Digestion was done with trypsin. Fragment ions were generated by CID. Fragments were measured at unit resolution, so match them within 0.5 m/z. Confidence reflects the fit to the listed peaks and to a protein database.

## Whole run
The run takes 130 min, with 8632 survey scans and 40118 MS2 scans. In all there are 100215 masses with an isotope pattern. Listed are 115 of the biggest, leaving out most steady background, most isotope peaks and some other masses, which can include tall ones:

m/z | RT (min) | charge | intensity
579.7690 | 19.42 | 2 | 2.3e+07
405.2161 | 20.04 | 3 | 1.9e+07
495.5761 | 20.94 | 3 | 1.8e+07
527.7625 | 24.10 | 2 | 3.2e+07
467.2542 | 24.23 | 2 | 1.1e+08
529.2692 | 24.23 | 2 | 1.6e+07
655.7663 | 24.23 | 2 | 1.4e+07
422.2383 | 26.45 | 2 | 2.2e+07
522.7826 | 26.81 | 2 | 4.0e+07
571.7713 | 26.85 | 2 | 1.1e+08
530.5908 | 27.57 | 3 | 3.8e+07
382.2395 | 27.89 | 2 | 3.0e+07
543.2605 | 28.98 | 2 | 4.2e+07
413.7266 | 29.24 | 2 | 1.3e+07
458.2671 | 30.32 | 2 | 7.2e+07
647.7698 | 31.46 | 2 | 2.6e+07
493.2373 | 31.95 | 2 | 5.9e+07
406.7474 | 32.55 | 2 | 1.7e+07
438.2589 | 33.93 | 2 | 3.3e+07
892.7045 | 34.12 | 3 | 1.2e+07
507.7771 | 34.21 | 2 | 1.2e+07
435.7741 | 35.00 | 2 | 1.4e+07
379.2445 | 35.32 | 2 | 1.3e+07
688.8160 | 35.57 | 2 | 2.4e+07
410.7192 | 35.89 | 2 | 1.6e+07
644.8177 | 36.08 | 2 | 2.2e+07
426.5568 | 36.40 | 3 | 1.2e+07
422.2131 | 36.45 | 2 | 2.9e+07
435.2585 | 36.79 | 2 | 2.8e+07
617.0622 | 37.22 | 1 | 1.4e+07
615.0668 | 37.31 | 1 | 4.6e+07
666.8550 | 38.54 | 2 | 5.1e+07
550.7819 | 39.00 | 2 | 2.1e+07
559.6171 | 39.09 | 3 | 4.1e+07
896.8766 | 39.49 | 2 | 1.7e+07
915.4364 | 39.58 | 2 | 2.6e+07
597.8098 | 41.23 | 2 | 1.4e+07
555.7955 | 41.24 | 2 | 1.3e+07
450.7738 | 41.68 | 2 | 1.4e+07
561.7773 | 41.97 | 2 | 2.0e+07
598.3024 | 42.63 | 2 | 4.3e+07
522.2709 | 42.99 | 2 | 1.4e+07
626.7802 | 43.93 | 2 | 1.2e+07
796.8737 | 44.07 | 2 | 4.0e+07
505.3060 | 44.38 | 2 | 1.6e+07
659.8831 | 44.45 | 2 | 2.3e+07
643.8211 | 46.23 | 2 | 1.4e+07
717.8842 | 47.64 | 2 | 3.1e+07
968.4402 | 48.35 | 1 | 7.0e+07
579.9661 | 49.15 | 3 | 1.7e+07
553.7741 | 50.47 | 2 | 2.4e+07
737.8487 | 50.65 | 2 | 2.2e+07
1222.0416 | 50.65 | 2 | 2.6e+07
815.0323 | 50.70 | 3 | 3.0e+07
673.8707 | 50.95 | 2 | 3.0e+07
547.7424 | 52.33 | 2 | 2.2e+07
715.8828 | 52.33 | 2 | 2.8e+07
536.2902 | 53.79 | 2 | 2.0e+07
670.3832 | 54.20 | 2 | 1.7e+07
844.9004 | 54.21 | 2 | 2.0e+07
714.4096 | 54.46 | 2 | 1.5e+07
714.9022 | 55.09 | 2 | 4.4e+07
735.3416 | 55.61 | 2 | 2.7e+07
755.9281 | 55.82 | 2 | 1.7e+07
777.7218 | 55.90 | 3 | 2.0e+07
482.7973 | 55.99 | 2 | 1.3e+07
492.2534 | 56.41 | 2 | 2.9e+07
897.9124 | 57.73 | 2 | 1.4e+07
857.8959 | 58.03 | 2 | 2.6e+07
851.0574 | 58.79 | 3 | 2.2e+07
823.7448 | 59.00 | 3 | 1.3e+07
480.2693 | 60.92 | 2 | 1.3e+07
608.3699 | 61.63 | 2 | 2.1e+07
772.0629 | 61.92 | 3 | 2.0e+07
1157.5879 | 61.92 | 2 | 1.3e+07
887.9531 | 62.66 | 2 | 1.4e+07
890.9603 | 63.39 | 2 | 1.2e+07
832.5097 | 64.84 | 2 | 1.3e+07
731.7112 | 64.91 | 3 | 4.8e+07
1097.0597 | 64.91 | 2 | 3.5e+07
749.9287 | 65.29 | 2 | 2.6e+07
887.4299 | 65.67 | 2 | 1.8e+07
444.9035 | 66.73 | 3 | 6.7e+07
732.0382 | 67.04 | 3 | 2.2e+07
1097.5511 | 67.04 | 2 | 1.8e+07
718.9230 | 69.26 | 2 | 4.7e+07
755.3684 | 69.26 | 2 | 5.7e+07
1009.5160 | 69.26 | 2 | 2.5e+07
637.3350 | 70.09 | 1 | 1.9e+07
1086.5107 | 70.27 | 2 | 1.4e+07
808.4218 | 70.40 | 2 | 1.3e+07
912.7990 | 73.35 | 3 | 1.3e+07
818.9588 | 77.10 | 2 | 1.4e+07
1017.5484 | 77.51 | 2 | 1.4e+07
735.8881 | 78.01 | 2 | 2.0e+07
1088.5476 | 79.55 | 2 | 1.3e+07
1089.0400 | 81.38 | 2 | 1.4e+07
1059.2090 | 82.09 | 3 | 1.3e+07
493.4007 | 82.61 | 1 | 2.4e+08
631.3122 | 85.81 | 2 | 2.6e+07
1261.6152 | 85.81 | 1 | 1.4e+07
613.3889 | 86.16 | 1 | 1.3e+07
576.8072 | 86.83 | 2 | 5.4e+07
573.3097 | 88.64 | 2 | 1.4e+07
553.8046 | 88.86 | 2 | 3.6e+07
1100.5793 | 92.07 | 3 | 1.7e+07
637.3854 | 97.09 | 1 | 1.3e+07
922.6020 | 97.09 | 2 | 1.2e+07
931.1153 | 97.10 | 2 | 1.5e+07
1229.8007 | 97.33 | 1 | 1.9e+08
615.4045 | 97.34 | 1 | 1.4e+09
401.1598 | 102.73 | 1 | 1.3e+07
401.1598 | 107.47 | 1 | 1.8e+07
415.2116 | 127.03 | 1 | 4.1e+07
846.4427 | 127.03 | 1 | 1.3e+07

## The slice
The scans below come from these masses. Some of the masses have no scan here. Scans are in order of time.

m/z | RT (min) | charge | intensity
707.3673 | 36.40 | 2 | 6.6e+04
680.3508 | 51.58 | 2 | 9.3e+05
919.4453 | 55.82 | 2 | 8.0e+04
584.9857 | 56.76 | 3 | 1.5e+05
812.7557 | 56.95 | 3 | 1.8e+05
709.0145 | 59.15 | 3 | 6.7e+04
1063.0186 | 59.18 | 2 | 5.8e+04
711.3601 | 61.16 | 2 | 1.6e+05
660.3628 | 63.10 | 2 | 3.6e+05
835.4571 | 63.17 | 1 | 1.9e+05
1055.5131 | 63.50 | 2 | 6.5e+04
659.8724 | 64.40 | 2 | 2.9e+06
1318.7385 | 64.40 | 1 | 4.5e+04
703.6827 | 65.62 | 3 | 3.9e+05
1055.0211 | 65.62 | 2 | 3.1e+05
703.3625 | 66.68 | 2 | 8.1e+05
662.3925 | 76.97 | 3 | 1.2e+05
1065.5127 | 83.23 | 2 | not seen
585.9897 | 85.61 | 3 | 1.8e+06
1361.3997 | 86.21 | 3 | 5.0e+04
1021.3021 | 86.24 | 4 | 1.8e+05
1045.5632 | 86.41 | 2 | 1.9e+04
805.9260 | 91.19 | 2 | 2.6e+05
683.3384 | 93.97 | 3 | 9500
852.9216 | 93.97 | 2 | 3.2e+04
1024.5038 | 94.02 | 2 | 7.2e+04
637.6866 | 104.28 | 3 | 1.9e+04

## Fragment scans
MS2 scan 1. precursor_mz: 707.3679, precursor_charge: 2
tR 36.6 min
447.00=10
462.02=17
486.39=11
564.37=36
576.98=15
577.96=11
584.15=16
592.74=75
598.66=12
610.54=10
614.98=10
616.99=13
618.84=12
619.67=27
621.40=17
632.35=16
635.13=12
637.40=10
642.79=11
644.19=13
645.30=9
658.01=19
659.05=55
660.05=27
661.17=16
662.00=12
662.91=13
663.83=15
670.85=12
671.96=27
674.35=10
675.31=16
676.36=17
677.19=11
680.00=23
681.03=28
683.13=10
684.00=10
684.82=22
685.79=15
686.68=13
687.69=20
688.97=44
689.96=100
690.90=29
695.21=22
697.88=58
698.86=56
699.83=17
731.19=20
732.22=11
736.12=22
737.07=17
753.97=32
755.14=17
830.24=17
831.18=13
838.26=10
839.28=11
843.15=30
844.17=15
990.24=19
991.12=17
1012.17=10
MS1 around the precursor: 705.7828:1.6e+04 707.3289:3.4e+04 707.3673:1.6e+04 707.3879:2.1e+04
Proposed peptide: SAQHC(+57.02)VSALLTAR (prob. 99%)
Annotated peaks:
564.37  y10++
584.15  b5
697.88  precursor-H2O++

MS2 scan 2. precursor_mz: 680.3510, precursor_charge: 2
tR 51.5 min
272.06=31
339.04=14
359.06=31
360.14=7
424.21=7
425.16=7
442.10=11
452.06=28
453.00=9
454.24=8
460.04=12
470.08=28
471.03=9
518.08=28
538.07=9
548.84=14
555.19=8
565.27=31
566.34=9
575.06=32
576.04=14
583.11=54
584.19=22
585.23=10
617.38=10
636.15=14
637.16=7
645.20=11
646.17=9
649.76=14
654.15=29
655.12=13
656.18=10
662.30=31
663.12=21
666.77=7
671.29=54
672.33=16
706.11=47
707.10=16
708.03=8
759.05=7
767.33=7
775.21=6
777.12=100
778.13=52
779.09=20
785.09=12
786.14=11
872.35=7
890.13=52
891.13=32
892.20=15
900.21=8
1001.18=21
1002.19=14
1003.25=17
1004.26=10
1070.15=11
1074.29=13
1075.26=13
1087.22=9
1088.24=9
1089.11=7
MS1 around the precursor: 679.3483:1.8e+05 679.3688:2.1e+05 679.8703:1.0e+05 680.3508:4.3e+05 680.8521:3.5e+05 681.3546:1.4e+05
Proposed peptide: EGVALIAMDTSPR (prob. 99%)
Annotated peaks:
272.06  y2
339.04  b4-H2O
359.06  y3
360.14  y3 isotope
442.10  a5
452.06  b5-H2O
453.00  b5-H2O isotope
460.04  y4
470.08  b5
471.03  b5 isotope
575.06  y5
576.04  y5 isotope
583.11  b6
584.19  b6 isotope
636.15  b7-H2O
654.15  b7
655.12  b7 isotope
671.29  precursor-H2O++
706.11  y6
707.10  y6 isotope
759.05  y7-H2O
767.33  b8-H2O
777.12  y7
778.13  y7 isotope
785.09  b8
890.13  y8
891.13  y8 isotope
900.21  b9
1001.18  b10
1002.19  b10 isotope
1003.25  y9
1004.26  y9 isotope
1074.29  y10
1088.24  b11
1089.11  b11 isotope

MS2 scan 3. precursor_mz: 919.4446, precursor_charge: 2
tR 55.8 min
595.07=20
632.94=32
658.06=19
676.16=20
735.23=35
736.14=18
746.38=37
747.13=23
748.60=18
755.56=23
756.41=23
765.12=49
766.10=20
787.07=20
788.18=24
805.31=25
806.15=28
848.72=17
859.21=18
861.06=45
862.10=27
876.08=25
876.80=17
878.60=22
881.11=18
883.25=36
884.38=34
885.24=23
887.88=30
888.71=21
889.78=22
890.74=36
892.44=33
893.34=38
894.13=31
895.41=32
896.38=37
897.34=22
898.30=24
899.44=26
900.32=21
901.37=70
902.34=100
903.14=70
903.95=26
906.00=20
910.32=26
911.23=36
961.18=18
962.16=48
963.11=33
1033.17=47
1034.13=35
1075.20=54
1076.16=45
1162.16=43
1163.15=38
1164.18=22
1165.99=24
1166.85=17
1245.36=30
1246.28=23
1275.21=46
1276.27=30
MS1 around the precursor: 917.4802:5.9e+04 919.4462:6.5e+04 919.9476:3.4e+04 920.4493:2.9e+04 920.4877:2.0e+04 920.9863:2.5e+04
Proposed peptide: FTNSLLEATDLNEDQK (prob. 90%)
Annotated peaks:
632.94  y5
658.06  b6-H2O
676.16  b6
787.07  b7-H2O
788.18  b7-NH3
805.31  b7
859.21  b8-NH3
861.06  y7
862.10  y7 isotope
876.08  b8
910.32  precursor-H2O++
962.16  y8
963.11  y8 isotope
1033.17  y9
1034.13  y9 isotope
1162.16  y10
1163.15  y10 isotope
1275.21  y11
1276.27  y11 isotope

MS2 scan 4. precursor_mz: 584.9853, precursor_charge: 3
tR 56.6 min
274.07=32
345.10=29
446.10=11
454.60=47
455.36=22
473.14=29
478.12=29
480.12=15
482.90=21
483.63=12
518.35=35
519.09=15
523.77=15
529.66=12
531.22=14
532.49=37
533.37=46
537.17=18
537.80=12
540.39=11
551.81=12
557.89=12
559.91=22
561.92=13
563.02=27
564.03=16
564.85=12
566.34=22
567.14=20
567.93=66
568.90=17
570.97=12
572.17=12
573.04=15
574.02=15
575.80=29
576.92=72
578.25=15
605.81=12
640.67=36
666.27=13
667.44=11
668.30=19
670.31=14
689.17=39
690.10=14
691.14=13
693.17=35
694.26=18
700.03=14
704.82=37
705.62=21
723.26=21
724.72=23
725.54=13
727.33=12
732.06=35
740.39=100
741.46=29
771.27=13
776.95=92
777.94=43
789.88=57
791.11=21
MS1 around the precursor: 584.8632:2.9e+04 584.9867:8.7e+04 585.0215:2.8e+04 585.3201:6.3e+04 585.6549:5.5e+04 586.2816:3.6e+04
Proposed peptide: SIPRPDVAEVCIQAVR (prob. 99%)
Annotated peaks:
274.07  y2
345.10  y3
473.14  y4
518.35  y14+++
532.49  b10++
640.67  b12++
666.27  b6
689.17  y6
690.10  y6 isotope
704.82  b13++
740.39  b14++
771.27  y7-NH3
776.95  y14++
789.88  b15++

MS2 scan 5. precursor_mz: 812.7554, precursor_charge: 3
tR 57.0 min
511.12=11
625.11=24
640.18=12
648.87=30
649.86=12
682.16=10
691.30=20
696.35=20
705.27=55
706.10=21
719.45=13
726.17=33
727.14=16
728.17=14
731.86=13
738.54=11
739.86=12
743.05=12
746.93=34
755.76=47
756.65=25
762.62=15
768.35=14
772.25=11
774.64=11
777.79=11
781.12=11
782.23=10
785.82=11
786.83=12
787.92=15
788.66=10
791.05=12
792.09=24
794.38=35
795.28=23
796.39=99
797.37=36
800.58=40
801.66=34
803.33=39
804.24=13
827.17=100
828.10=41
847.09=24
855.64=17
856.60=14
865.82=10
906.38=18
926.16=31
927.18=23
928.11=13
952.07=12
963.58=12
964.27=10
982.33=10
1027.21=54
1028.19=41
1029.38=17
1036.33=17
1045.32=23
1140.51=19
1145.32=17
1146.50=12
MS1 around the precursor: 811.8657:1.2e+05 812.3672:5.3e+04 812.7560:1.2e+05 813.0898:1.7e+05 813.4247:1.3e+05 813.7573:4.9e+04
Proposed peptide: DGKPIQLTEGQEITVTTDYSIK (prob. 99%)
Annotated peaks:
511.12  b5
625.11  y5
648.87  b12++
705.27  b13++
726.17  y6
727.14  y6 isotope
755.76  b14++
796.39  b15-H2O++
827.17  y7
828.10  y7 isotope
855.64  b16++
906.38  b17++
926.16  y8
927.18  y8 isotope
964.27  b9-H2O or b18++
982.33  b9
1027.21  y9
1028.19  y9 isotope
1045.32  b19++
1140.51  y10
1145.32  b21++

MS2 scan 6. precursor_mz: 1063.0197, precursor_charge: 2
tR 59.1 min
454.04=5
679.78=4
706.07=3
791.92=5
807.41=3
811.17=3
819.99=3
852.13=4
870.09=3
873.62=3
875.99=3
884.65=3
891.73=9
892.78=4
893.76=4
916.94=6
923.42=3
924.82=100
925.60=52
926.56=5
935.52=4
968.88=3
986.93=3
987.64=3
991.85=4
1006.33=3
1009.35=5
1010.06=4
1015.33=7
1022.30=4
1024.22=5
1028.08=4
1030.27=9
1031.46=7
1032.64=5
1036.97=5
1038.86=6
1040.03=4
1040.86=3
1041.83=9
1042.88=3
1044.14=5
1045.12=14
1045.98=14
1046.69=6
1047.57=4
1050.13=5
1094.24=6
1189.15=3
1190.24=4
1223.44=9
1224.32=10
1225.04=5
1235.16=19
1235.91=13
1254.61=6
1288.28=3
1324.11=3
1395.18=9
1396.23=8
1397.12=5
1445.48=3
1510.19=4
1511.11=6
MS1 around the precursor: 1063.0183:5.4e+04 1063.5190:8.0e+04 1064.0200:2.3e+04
Proposed peptide: LYPIQDPTM(+15.99)DQTFANNLK (prob. 99%)
Annotated peaks:
807.41  y7
924.82  y16++
935.52  y8

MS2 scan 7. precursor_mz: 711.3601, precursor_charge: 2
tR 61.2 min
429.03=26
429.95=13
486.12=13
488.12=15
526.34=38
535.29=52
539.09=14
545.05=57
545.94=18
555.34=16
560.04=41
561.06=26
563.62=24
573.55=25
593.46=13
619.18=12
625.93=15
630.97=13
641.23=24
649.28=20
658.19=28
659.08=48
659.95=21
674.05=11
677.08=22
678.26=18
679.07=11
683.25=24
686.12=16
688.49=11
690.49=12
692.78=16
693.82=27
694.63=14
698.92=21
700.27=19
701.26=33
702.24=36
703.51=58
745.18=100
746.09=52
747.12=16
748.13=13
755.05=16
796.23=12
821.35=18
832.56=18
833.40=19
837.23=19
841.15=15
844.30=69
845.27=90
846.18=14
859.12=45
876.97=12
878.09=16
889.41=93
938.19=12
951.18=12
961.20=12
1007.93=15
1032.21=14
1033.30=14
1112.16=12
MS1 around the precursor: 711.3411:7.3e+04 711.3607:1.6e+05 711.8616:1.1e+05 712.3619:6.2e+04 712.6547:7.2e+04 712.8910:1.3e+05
Proposed peptide: EM(+15.99)IGMVSIGDVVR (prob. 85%) / EMIGM(+15.99)VSIGDVVR (prob. 10%)
The peaks do not settle the modification site.
Annotated peaks (best match):
429.03  b4-H2O
488.12  y4
545.05  y5
545.94  y5 isotope
560.04  b5-H2O
658.19  y6
659.08  b6-H2O
659.95  b6-H2O isotope
677.08  b6
702.24  precursor-H2O++
745.18  y7
746.09  y7 isotope
844.30  y8

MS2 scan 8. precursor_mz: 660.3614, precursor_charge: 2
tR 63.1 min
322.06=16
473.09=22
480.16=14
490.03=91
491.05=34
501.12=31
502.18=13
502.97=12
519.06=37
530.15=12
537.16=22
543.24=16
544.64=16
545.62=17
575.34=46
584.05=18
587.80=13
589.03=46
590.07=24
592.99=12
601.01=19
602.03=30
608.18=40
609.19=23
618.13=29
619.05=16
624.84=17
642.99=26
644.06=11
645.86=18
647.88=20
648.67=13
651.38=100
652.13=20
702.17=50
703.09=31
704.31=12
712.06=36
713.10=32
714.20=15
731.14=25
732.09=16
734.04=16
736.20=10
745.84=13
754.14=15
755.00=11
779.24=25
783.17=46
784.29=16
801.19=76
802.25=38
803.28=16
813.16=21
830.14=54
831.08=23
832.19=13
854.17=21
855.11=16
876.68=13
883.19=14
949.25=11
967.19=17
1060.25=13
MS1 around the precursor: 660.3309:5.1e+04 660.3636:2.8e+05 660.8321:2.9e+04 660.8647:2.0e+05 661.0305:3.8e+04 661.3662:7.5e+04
Proposed peptide: GINSFVLVN(+0.98)DLK (prob. 80%)
Annotated peaks:
490.03  y4
491.05  y4 isotope
501.12  b5-H2O
502.18  b5-H2O isotope
519.06  b5
575.34  y10++
589.03  y5
590.07  y5 isotope
618.13  b6
619.05  b6 isotope
651.38  precursor-H2O++
702.17  y6
731.14  b7
801.19  y7
802.25  y7 isotope
830.14  b8
831.08  b8 isotope
1060.25  b10

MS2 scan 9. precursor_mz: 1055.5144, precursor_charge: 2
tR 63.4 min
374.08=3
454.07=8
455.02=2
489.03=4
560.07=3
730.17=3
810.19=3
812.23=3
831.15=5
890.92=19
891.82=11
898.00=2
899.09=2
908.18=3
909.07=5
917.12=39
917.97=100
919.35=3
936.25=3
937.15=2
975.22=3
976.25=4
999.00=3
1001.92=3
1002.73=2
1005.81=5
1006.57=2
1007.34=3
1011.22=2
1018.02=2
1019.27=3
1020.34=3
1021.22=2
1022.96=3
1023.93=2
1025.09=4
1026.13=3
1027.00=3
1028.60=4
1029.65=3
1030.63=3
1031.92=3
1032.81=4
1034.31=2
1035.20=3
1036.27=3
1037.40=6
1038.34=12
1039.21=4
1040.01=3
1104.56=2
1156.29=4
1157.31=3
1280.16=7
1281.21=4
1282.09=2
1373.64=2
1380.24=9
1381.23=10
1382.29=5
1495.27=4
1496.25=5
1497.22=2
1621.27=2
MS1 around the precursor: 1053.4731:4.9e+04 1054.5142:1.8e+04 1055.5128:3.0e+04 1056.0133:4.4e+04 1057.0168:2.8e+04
Proposed peptide: LYPIQDPTMDQTFAN(+0.98)NLK (prob. 55%) / LYPIQDPTMDQTFANN(+0.98)LK (prob. 40%)
The peaks do not settle the modification site.
Annotated peaks (best match):
489.03  y4
560.07  y5
730.17  b6
810.19  b7-NH3
812.23  y14++
917.12  y16++
936.25  y8
1034.31  y9-NH3
1156.29  b10-H2O
1380.24  y12
1495.27  y13
1496.25  y13 isotope

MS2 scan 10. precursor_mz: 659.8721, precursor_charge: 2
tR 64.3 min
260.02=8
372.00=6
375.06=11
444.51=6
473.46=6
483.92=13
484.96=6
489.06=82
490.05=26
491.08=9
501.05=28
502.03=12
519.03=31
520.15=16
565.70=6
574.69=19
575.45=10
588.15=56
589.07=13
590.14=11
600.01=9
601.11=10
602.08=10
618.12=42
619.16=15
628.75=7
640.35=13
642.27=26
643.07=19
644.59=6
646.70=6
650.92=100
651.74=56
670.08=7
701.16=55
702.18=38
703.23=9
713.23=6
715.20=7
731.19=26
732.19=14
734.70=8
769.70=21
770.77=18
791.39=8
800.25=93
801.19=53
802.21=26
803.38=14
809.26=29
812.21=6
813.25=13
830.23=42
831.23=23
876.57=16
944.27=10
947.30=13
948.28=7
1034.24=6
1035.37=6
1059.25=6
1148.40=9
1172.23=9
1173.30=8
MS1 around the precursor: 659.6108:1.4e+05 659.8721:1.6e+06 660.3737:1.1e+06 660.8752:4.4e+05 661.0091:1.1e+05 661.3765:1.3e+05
Proposed peptide: GINSFVLVNDLK (prob. 99%)
Annotated peaks:
260.02  y2
372.00  b4
375.06  y3
489.06  y4
490.05  y4 isotope
501.05  b5-H2O
519.03  b5
565.70  y10-H2O++
574.69  y10++
588.15  y5
589.07  y5 isotope
601.11  b6-NH3
618.12  b6
619.16  b6 isotope
650.92  precursor-H2O++
701.16  y6
713.23  b7-H2O
731.19  b7
732.19  b7 isotope
800.25  y7
801.19  y7 isotope
812.21  b8-H2O
813.25  b8-NH3
830.23  b8
831.23  b8 isotope
944.27  b9
947.30  y8
948.28  y8 isotope
1059.25  b10
1148.40  y10

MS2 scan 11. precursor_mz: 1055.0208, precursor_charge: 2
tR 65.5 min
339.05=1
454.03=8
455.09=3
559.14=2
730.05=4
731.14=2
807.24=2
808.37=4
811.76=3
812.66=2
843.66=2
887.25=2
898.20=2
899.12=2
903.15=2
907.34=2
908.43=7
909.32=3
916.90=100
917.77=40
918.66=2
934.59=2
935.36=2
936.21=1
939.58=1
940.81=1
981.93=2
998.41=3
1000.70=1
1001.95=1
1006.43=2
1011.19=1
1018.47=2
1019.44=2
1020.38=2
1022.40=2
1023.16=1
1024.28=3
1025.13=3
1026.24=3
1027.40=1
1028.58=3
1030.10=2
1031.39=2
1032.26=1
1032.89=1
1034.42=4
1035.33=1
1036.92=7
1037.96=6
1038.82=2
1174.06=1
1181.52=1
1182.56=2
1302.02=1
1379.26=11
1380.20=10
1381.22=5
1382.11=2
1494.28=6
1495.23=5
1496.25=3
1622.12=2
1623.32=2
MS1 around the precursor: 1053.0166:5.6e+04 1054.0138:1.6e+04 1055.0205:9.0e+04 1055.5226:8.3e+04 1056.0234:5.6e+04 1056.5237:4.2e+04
Proposed peptide: LYPIQDPTMDQTFANNLK (prob. 99%)
Annotated peaks:
559.14  y5
730.05  b6
731.14  b6 isotope
811.76  y14++
916.90  y16++
998.41  y17++
1379.26  y12
1380.20  y12 isotope
1494.28  y13
1495.23  y13 isotope

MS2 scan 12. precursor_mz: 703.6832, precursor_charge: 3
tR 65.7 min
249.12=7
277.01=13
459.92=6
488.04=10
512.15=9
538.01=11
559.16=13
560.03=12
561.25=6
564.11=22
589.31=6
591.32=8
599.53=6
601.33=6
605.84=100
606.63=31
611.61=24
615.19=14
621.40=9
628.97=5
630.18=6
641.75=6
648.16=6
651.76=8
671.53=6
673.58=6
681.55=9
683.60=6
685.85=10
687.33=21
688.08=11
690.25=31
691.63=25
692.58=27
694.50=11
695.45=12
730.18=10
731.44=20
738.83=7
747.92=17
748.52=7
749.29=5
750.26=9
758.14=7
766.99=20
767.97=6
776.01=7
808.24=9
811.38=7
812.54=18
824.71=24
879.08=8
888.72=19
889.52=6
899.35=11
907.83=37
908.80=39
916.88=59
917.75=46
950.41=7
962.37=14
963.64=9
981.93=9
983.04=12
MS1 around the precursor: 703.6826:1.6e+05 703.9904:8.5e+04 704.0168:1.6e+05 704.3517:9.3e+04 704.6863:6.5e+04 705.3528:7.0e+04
The same neutral mass as scan 11, at another charge and at about the same time. Recurring here: scan 11's b6, y5 and y16++.
Proposed peptide: LYPIQDPTMDQTFANNLK (prob. 90%)
Annotated peaks:
249.12  a2
277.01  b2
488.04  y4
559.16  y5
591.32  y10++
615.19  b5
641.75  y11++
651.76  b11++
690.25  y12++
730.18  b6
738.83  y13-H2O++
747.92  y13++
776.01  b13++
811.38  b14++
907.83  y16-H2O++
916.88  y16++
981.93  b17++

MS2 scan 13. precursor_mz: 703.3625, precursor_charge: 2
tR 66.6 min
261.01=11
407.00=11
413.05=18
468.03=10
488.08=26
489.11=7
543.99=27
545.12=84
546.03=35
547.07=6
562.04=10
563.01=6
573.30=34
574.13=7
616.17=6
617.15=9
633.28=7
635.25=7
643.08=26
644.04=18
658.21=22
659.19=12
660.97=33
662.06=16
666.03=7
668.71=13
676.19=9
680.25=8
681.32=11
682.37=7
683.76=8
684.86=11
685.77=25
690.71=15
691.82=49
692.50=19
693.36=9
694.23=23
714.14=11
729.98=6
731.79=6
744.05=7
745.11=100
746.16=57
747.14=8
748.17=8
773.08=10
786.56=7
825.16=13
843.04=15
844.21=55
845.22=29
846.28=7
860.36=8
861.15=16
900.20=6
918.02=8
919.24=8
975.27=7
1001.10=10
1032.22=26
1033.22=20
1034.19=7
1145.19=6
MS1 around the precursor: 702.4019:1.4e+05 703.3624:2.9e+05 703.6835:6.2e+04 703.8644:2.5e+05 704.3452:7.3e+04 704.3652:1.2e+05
Against scan 7, the neutral mass is about 16.00 Da lighter. Shared peaks include scan 7's y4, y5, y6, y7 and y8. Moved by the same mass: scan 7's b6 to 660.97.
Proposed peptide: EMIGMVSIGDVVR (prob. 99%)
Annotated peaks:
261.01  b2
413.05  b4-H2O
488.08  y4
489.11  y4 isotope
543.99  b5-H2O
545.12  y5
546.03  y5 isotope
562.04  b5
573.30  y11++
643.08  b6-H2O
658.21  y6
659.19  y6 isotope
660.97  b6
662.06  b6 isotope
694.23  precursor-H2O++
729.98  b7-H2O
745.11  y7
746.16  y7 isotope
748.17  b7
843.04  b8-H2O
844.21  y8
845.22  y8 isotope
861.15  b8
900.20  b9-H2O
918.02  b9
975.27  y9
1032.22  y10

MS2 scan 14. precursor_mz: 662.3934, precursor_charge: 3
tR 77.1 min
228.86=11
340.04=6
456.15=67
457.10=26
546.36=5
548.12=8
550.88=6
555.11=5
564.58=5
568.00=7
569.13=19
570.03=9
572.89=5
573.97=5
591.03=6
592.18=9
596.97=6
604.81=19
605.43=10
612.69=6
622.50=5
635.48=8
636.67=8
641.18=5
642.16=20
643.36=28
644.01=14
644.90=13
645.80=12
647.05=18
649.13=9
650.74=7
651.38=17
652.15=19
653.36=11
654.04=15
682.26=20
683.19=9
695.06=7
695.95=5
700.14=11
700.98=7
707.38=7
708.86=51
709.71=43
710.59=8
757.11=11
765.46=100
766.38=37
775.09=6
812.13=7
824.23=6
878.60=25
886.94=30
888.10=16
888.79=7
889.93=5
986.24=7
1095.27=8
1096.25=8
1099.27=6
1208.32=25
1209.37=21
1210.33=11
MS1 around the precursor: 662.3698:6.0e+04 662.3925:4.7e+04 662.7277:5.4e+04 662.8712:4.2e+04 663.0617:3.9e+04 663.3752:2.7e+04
Proposed peptide: LVELLMHPSPSVLIPALR (prob. 90%)
Annotated peaks:
456.15  y4
457.10  y4 isotope
569.13  y5
570.03  y5 isotope
643.36  b12-H2O++
644.01  y12++
652.15  b12++
682.26  y6
683.19  y6 isotope
708.86  b13++
765.46  b14++
886.94  y16++

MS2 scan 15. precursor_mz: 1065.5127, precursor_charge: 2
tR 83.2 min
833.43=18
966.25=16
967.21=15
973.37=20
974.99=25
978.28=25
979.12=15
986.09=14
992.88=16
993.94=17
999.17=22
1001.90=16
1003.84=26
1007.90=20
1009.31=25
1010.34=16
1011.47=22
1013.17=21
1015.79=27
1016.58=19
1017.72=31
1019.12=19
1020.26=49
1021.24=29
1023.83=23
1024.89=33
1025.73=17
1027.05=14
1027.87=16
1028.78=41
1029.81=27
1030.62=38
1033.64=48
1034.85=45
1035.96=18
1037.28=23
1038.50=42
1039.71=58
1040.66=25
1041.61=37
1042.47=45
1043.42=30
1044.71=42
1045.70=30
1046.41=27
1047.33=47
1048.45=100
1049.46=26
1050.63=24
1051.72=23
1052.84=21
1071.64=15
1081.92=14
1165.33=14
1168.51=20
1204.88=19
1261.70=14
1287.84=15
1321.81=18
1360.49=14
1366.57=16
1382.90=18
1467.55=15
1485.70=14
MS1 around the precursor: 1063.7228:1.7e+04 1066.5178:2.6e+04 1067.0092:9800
Proposed peptide: no confident match

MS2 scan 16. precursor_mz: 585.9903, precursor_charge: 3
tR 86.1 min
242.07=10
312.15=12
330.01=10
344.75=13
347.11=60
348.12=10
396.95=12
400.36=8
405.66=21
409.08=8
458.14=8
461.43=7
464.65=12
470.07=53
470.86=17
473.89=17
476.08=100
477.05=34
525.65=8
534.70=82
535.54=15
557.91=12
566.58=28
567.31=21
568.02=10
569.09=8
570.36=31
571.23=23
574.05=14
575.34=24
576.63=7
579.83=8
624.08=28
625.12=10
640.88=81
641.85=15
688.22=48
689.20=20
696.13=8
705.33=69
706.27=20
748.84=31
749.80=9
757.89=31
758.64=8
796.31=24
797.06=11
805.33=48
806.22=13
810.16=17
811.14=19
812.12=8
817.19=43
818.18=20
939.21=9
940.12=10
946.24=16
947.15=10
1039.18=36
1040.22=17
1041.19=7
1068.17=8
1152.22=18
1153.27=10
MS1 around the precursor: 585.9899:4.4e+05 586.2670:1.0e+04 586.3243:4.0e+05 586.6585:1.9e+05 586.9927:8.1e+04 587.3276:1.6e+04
Proposed peptide: no peptide assigned

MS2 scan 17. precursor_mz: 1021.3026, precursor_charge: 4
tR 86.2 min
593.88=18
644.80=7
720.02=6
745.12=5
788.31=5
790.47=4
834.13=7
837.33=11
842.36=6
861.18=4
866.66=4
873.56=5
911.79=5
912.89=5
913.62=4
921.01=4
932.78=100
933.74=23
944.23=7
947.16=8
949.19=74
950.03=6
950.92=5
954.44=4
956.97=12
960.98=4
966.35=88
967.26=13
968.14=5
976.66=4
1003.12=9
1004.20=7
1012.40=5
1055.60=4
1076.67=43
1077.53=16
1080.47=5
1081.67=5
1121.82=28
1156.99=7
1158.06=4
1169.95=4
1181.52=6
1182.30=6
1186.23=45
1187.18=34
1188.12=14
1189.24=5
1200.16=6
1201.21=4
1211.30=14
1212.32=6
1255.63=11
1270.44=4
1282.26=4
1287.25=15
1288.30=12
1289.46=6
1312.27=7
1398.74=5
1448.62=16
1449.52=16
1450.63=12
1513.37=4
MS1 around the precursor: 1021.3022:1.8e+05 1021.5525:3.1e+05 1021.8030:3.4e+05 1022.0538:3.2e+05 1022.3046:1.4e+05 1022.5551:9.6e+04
Proposed peptide: TGLPVEQVNVPVVGGHAGITILPLFSQATPAANLSEEDIK (prob. 60%)
Annotated peaks:
593.88  y11++
720.02  y6
947.16  y8
1076.67  b22++
1181.52  b24++
1186.23  y11
1187.18  y11 isotope
1255.63  b25++
1287.25  y12
1288.30  y12 isotope
1448.62  b29++

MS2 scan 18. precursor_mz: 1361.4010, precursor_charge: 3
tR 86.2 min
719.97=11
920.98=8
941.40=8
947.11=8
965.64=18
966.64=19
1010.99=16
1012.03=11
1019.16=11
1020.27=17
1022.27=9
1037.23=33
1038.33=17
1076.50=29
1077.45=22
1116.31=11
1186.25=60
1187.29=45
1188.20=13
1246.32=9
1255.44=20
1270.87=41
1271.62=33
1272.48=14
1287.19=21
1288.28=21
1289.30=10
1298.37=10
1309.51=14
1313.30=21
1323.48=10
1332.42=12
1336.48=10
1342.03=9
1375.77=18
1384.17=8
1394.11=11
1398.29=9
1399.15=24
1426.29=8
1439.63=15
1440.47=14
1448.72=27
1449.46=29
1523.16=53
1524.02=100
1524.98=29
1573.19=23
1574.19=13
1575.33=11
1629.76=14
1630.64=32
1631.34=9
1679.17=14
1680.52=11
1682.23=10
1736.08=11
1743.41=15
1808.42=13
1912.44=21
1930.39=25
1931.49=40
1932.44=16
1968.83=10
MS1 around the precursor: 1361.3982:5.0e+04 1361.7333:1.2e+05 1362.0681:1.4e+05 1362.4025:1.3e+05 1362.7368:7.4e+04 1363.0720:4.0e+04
Proposed peptide: TGLPVEQVNVPVVGGHAGITILPLFSQATPAANLSEEDIK (prob. 90%)
Annotated peaks:
719.97  y6
920.98  b9-NH3
947.11  y8
1010.99  b21-H2O++
1020.27  b10-NH3 or b21++
1037.23  b10
1038.33  b10 isotope
1076.50  b22++
1186.25  y11
1187.29  y11 isotope
1255.44  b25++
1270.87  y37+++
1287.19  y12
1288.28  y12 isotope
1298.37  b26++
1332.42  b13
1375.77  y27++
1398.29  b28++
1439.63  b29-H2O++
1448.72  b29++
1523.16  y30++
1524.02  b31-H2O++ or b31-NH3++
1629.76  y32++
1679.17  y33++
1682.23  b34++
1743.41  y34++
1968.83  b39++

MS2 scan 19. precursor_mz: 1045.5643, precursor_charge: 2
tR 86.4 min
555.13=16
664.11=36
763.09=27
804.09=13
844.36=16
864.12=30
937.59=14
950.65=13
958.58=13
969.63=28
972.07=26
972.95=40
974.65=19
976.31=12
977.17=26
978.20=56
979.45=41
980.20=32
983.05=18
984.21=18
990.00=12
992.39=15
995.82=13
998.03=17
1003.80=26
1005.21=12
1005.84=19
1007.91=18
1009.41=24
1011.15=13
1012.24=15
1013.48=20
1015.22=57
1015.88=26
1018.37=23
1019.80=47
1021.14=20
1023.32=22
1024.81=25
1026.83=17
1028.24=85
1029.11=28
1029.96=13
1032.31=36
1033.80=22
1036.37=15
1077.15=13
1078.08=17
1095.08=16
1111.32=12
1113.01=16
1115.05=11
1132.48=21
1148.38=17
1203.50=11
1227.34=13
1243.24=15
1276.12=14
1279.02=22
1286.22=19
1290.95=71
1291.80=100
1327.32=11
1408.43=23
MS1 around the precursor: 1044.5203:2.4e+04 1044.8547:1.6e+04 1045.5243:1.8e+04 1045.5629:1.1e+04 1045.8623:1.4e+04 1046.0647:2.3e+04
Proposed peptide: no reliable match

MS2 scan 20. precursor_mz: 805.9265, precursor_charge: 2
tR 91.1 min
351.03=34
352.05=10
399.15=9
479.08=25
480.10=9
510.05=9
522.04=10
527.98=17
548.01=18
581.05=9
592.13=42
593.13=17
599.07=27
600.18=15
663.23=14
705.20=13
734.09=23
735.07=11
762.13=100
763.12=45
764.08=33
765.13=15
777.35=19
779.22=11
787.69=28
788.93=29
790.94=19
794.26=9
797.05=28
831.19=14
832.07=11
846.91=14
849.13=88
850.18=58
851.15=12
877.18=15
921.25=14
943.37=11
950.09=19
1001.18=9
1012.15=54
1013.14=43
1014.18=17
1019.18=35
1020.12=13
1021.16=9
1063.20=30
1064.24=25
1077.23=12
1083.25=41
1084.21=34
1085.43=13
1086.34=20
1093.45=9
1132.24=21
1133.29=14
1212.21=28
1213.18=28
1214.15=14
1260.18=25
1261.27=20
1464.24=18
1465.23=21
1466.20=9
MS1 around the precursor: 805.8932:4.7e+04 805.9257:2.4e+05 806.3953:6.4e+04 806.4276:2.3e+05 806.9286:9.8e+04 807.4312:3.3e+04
Proposed peptide: unassigned

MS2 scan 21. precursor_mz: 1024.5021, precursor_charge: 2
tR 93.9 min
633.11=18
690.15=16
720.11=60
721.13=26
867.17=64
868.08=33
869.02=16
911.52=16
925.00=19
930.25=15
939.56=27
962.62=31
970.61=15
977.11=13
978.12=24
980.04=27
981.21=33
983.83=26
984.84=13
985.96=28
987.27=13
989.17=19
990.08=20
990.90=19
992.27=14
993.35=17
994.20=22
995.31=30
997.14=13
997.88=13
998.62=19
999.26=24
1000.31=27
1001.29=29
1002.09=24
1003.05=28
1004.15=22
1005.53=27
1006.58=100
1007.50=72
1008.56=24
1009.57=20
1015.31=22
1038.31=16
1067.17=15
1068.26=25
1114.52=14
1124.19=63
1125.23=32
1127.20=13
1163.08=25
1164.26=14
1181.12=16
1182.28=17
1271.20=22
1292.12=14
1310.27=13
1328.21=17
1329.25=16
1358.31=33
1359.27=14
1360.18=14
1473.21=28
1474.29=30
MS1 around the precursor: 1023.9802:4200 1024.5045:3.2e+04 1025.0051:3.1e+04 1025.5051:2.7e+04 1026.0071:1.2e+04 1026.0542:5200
Proposed peptide: GIGSFLDSFGSLFSSDNIGK (prob. 99%)
Annotated peaks:
633.11  y6
690.15  b7
720.11  y7
721.13  y7 isotope
867.17  y8
868.08  y8 isotope
980.04  y9
981.21  b10
1015.31  precursor-H2O++
1067.17  y10
1068.26  b11
1124.19  y11
1125.23  y11 isotope
1181.12  b12
1271.20  y12
1328.21  b13
1329.25  b13 isotope
1358.31  y13
1359.27  y13 isotope

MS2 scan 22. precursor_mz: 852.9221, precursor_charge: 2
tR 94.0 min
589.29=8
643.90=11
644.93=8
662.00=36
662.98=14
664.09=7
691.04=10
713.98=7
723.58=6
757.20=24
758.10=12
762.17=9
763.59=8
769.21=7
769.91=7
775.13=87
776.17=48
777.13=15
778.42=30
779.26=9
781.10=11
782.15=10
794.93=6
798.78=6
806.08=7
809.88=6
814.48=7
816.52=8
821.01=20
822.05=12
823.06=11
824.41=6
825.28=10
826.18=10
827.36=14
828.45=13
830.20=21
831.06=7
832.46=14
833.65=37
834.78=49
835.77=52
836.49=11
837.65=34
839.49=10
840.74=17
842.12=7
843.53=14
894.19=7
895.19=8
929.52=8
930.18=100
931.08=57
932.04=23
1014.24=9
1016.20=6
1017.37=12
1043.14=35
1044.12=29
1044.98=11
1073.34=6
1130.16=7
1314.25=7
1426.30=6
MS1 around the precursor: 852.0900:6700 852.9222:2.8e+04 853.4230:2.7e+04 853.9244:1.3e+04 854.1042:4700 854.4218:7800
Proposed peptide: not identified

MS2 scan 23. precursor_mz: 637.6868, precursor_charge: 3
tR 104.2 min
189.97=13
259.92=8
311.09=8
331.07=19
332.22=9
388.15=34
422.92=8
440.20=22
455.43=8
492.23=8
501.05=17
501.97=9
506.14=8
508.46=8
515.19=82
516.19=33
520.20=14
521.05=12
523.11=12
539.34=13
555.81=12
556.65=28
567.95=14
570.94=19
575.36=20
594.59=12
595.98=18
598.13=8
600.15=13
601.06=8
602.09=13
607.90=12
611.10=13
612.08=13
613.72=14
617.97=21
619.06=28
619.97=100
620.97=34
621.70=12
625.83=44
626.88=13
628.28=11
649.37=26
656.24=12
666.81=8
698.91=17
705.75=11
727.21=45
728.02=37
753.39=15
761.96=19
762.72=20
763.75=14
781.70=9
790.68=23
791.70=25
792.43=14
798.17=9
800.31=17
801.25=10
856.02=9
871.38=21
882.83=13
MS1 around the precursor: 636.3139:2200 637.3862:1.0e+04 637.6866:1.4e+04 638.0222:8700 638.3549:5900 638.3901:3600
Proposed peptide: EAQEGVAIEIAEAVIGALK (prob. 95%)
Annotated peaks:
259.92  y2
311.09  b3-H2O
331.07  y3
388.15  y4
515.19  b5
516.19  b5 isotope
600.15  y6
613.72  y12++
649.37  y13++
656.24  b13++
698.91  y14++
705.75  b14++
727.21  y15++
753.39  b15-H2O++
798.17  b8
800.31  y8
801.25  y8 isotope
856.02  y17++
871.38  y9

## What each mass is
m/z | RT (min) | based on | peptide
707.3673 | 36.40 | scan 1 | SAQHC(+57.02)VSALLTAR
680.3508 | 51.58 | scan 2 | EGVALIAMDTSPR
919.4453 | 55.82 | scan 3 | FTNSLLEATDLNEDQK
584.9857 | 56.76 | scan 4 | SIPRPDVAEVCIQAVR
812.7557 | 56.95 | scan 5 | DGKPIQLTEGQEITVTTDYSIK
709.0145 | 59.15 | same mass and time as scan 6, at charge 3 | LYPIQDPTM(+15.99)DQTFANNLK
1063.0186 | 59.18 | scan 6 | LYPIQDPTM(+15.99)DQTFANNLK
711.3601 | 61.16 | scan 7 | EM(+15.99)IGMVSIGDVVR (site uncertain)
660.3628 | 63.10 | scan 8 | GINSFVLVN(+0.98)DLK (uncertain)
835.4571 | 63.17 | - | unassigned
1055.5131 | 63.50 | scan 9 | LYPIQDPTMDQTFAN(+0.98)NLK (site uncertain)
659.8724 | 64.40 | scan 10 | GINSFVLVNDLK
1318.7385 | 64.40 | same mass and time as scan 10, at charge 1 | GINSFVLVNDLK
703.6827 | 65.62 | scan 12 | LYPIQDPTMDQTFANNLK
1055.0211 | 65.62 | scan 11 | LYPIQDPTMDQTFANNLK
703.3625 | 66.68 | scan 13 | EMIGMVSIGDVVR
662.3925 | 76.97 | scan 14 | LVELLMHPSPSVLIPALR
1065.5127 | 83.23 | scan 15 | unassigned
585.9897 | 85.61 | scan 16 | unassigned
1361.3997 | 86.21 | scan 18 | TGLPVEQVNVPVVGGHAGITILPLFSQATPAANLSEEDIK
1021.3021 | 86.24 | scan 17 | TGLPVEQVNVPVVGGHAGITILPLFSQATPAANLSEEDIK (uncertain)
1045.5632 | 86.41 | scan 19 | unassigned
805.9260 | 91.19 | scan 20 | unassigned
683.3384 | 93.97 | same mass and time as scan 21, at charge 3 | GIGSFLDSFGSLFSSDNIGK
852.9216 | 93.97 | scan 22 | unassigned
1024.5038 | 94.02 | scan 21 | GIGSFLDSFGSLFSSDNIGK
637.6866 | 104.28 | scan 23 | EAQEGVAIEIAEAVIGALK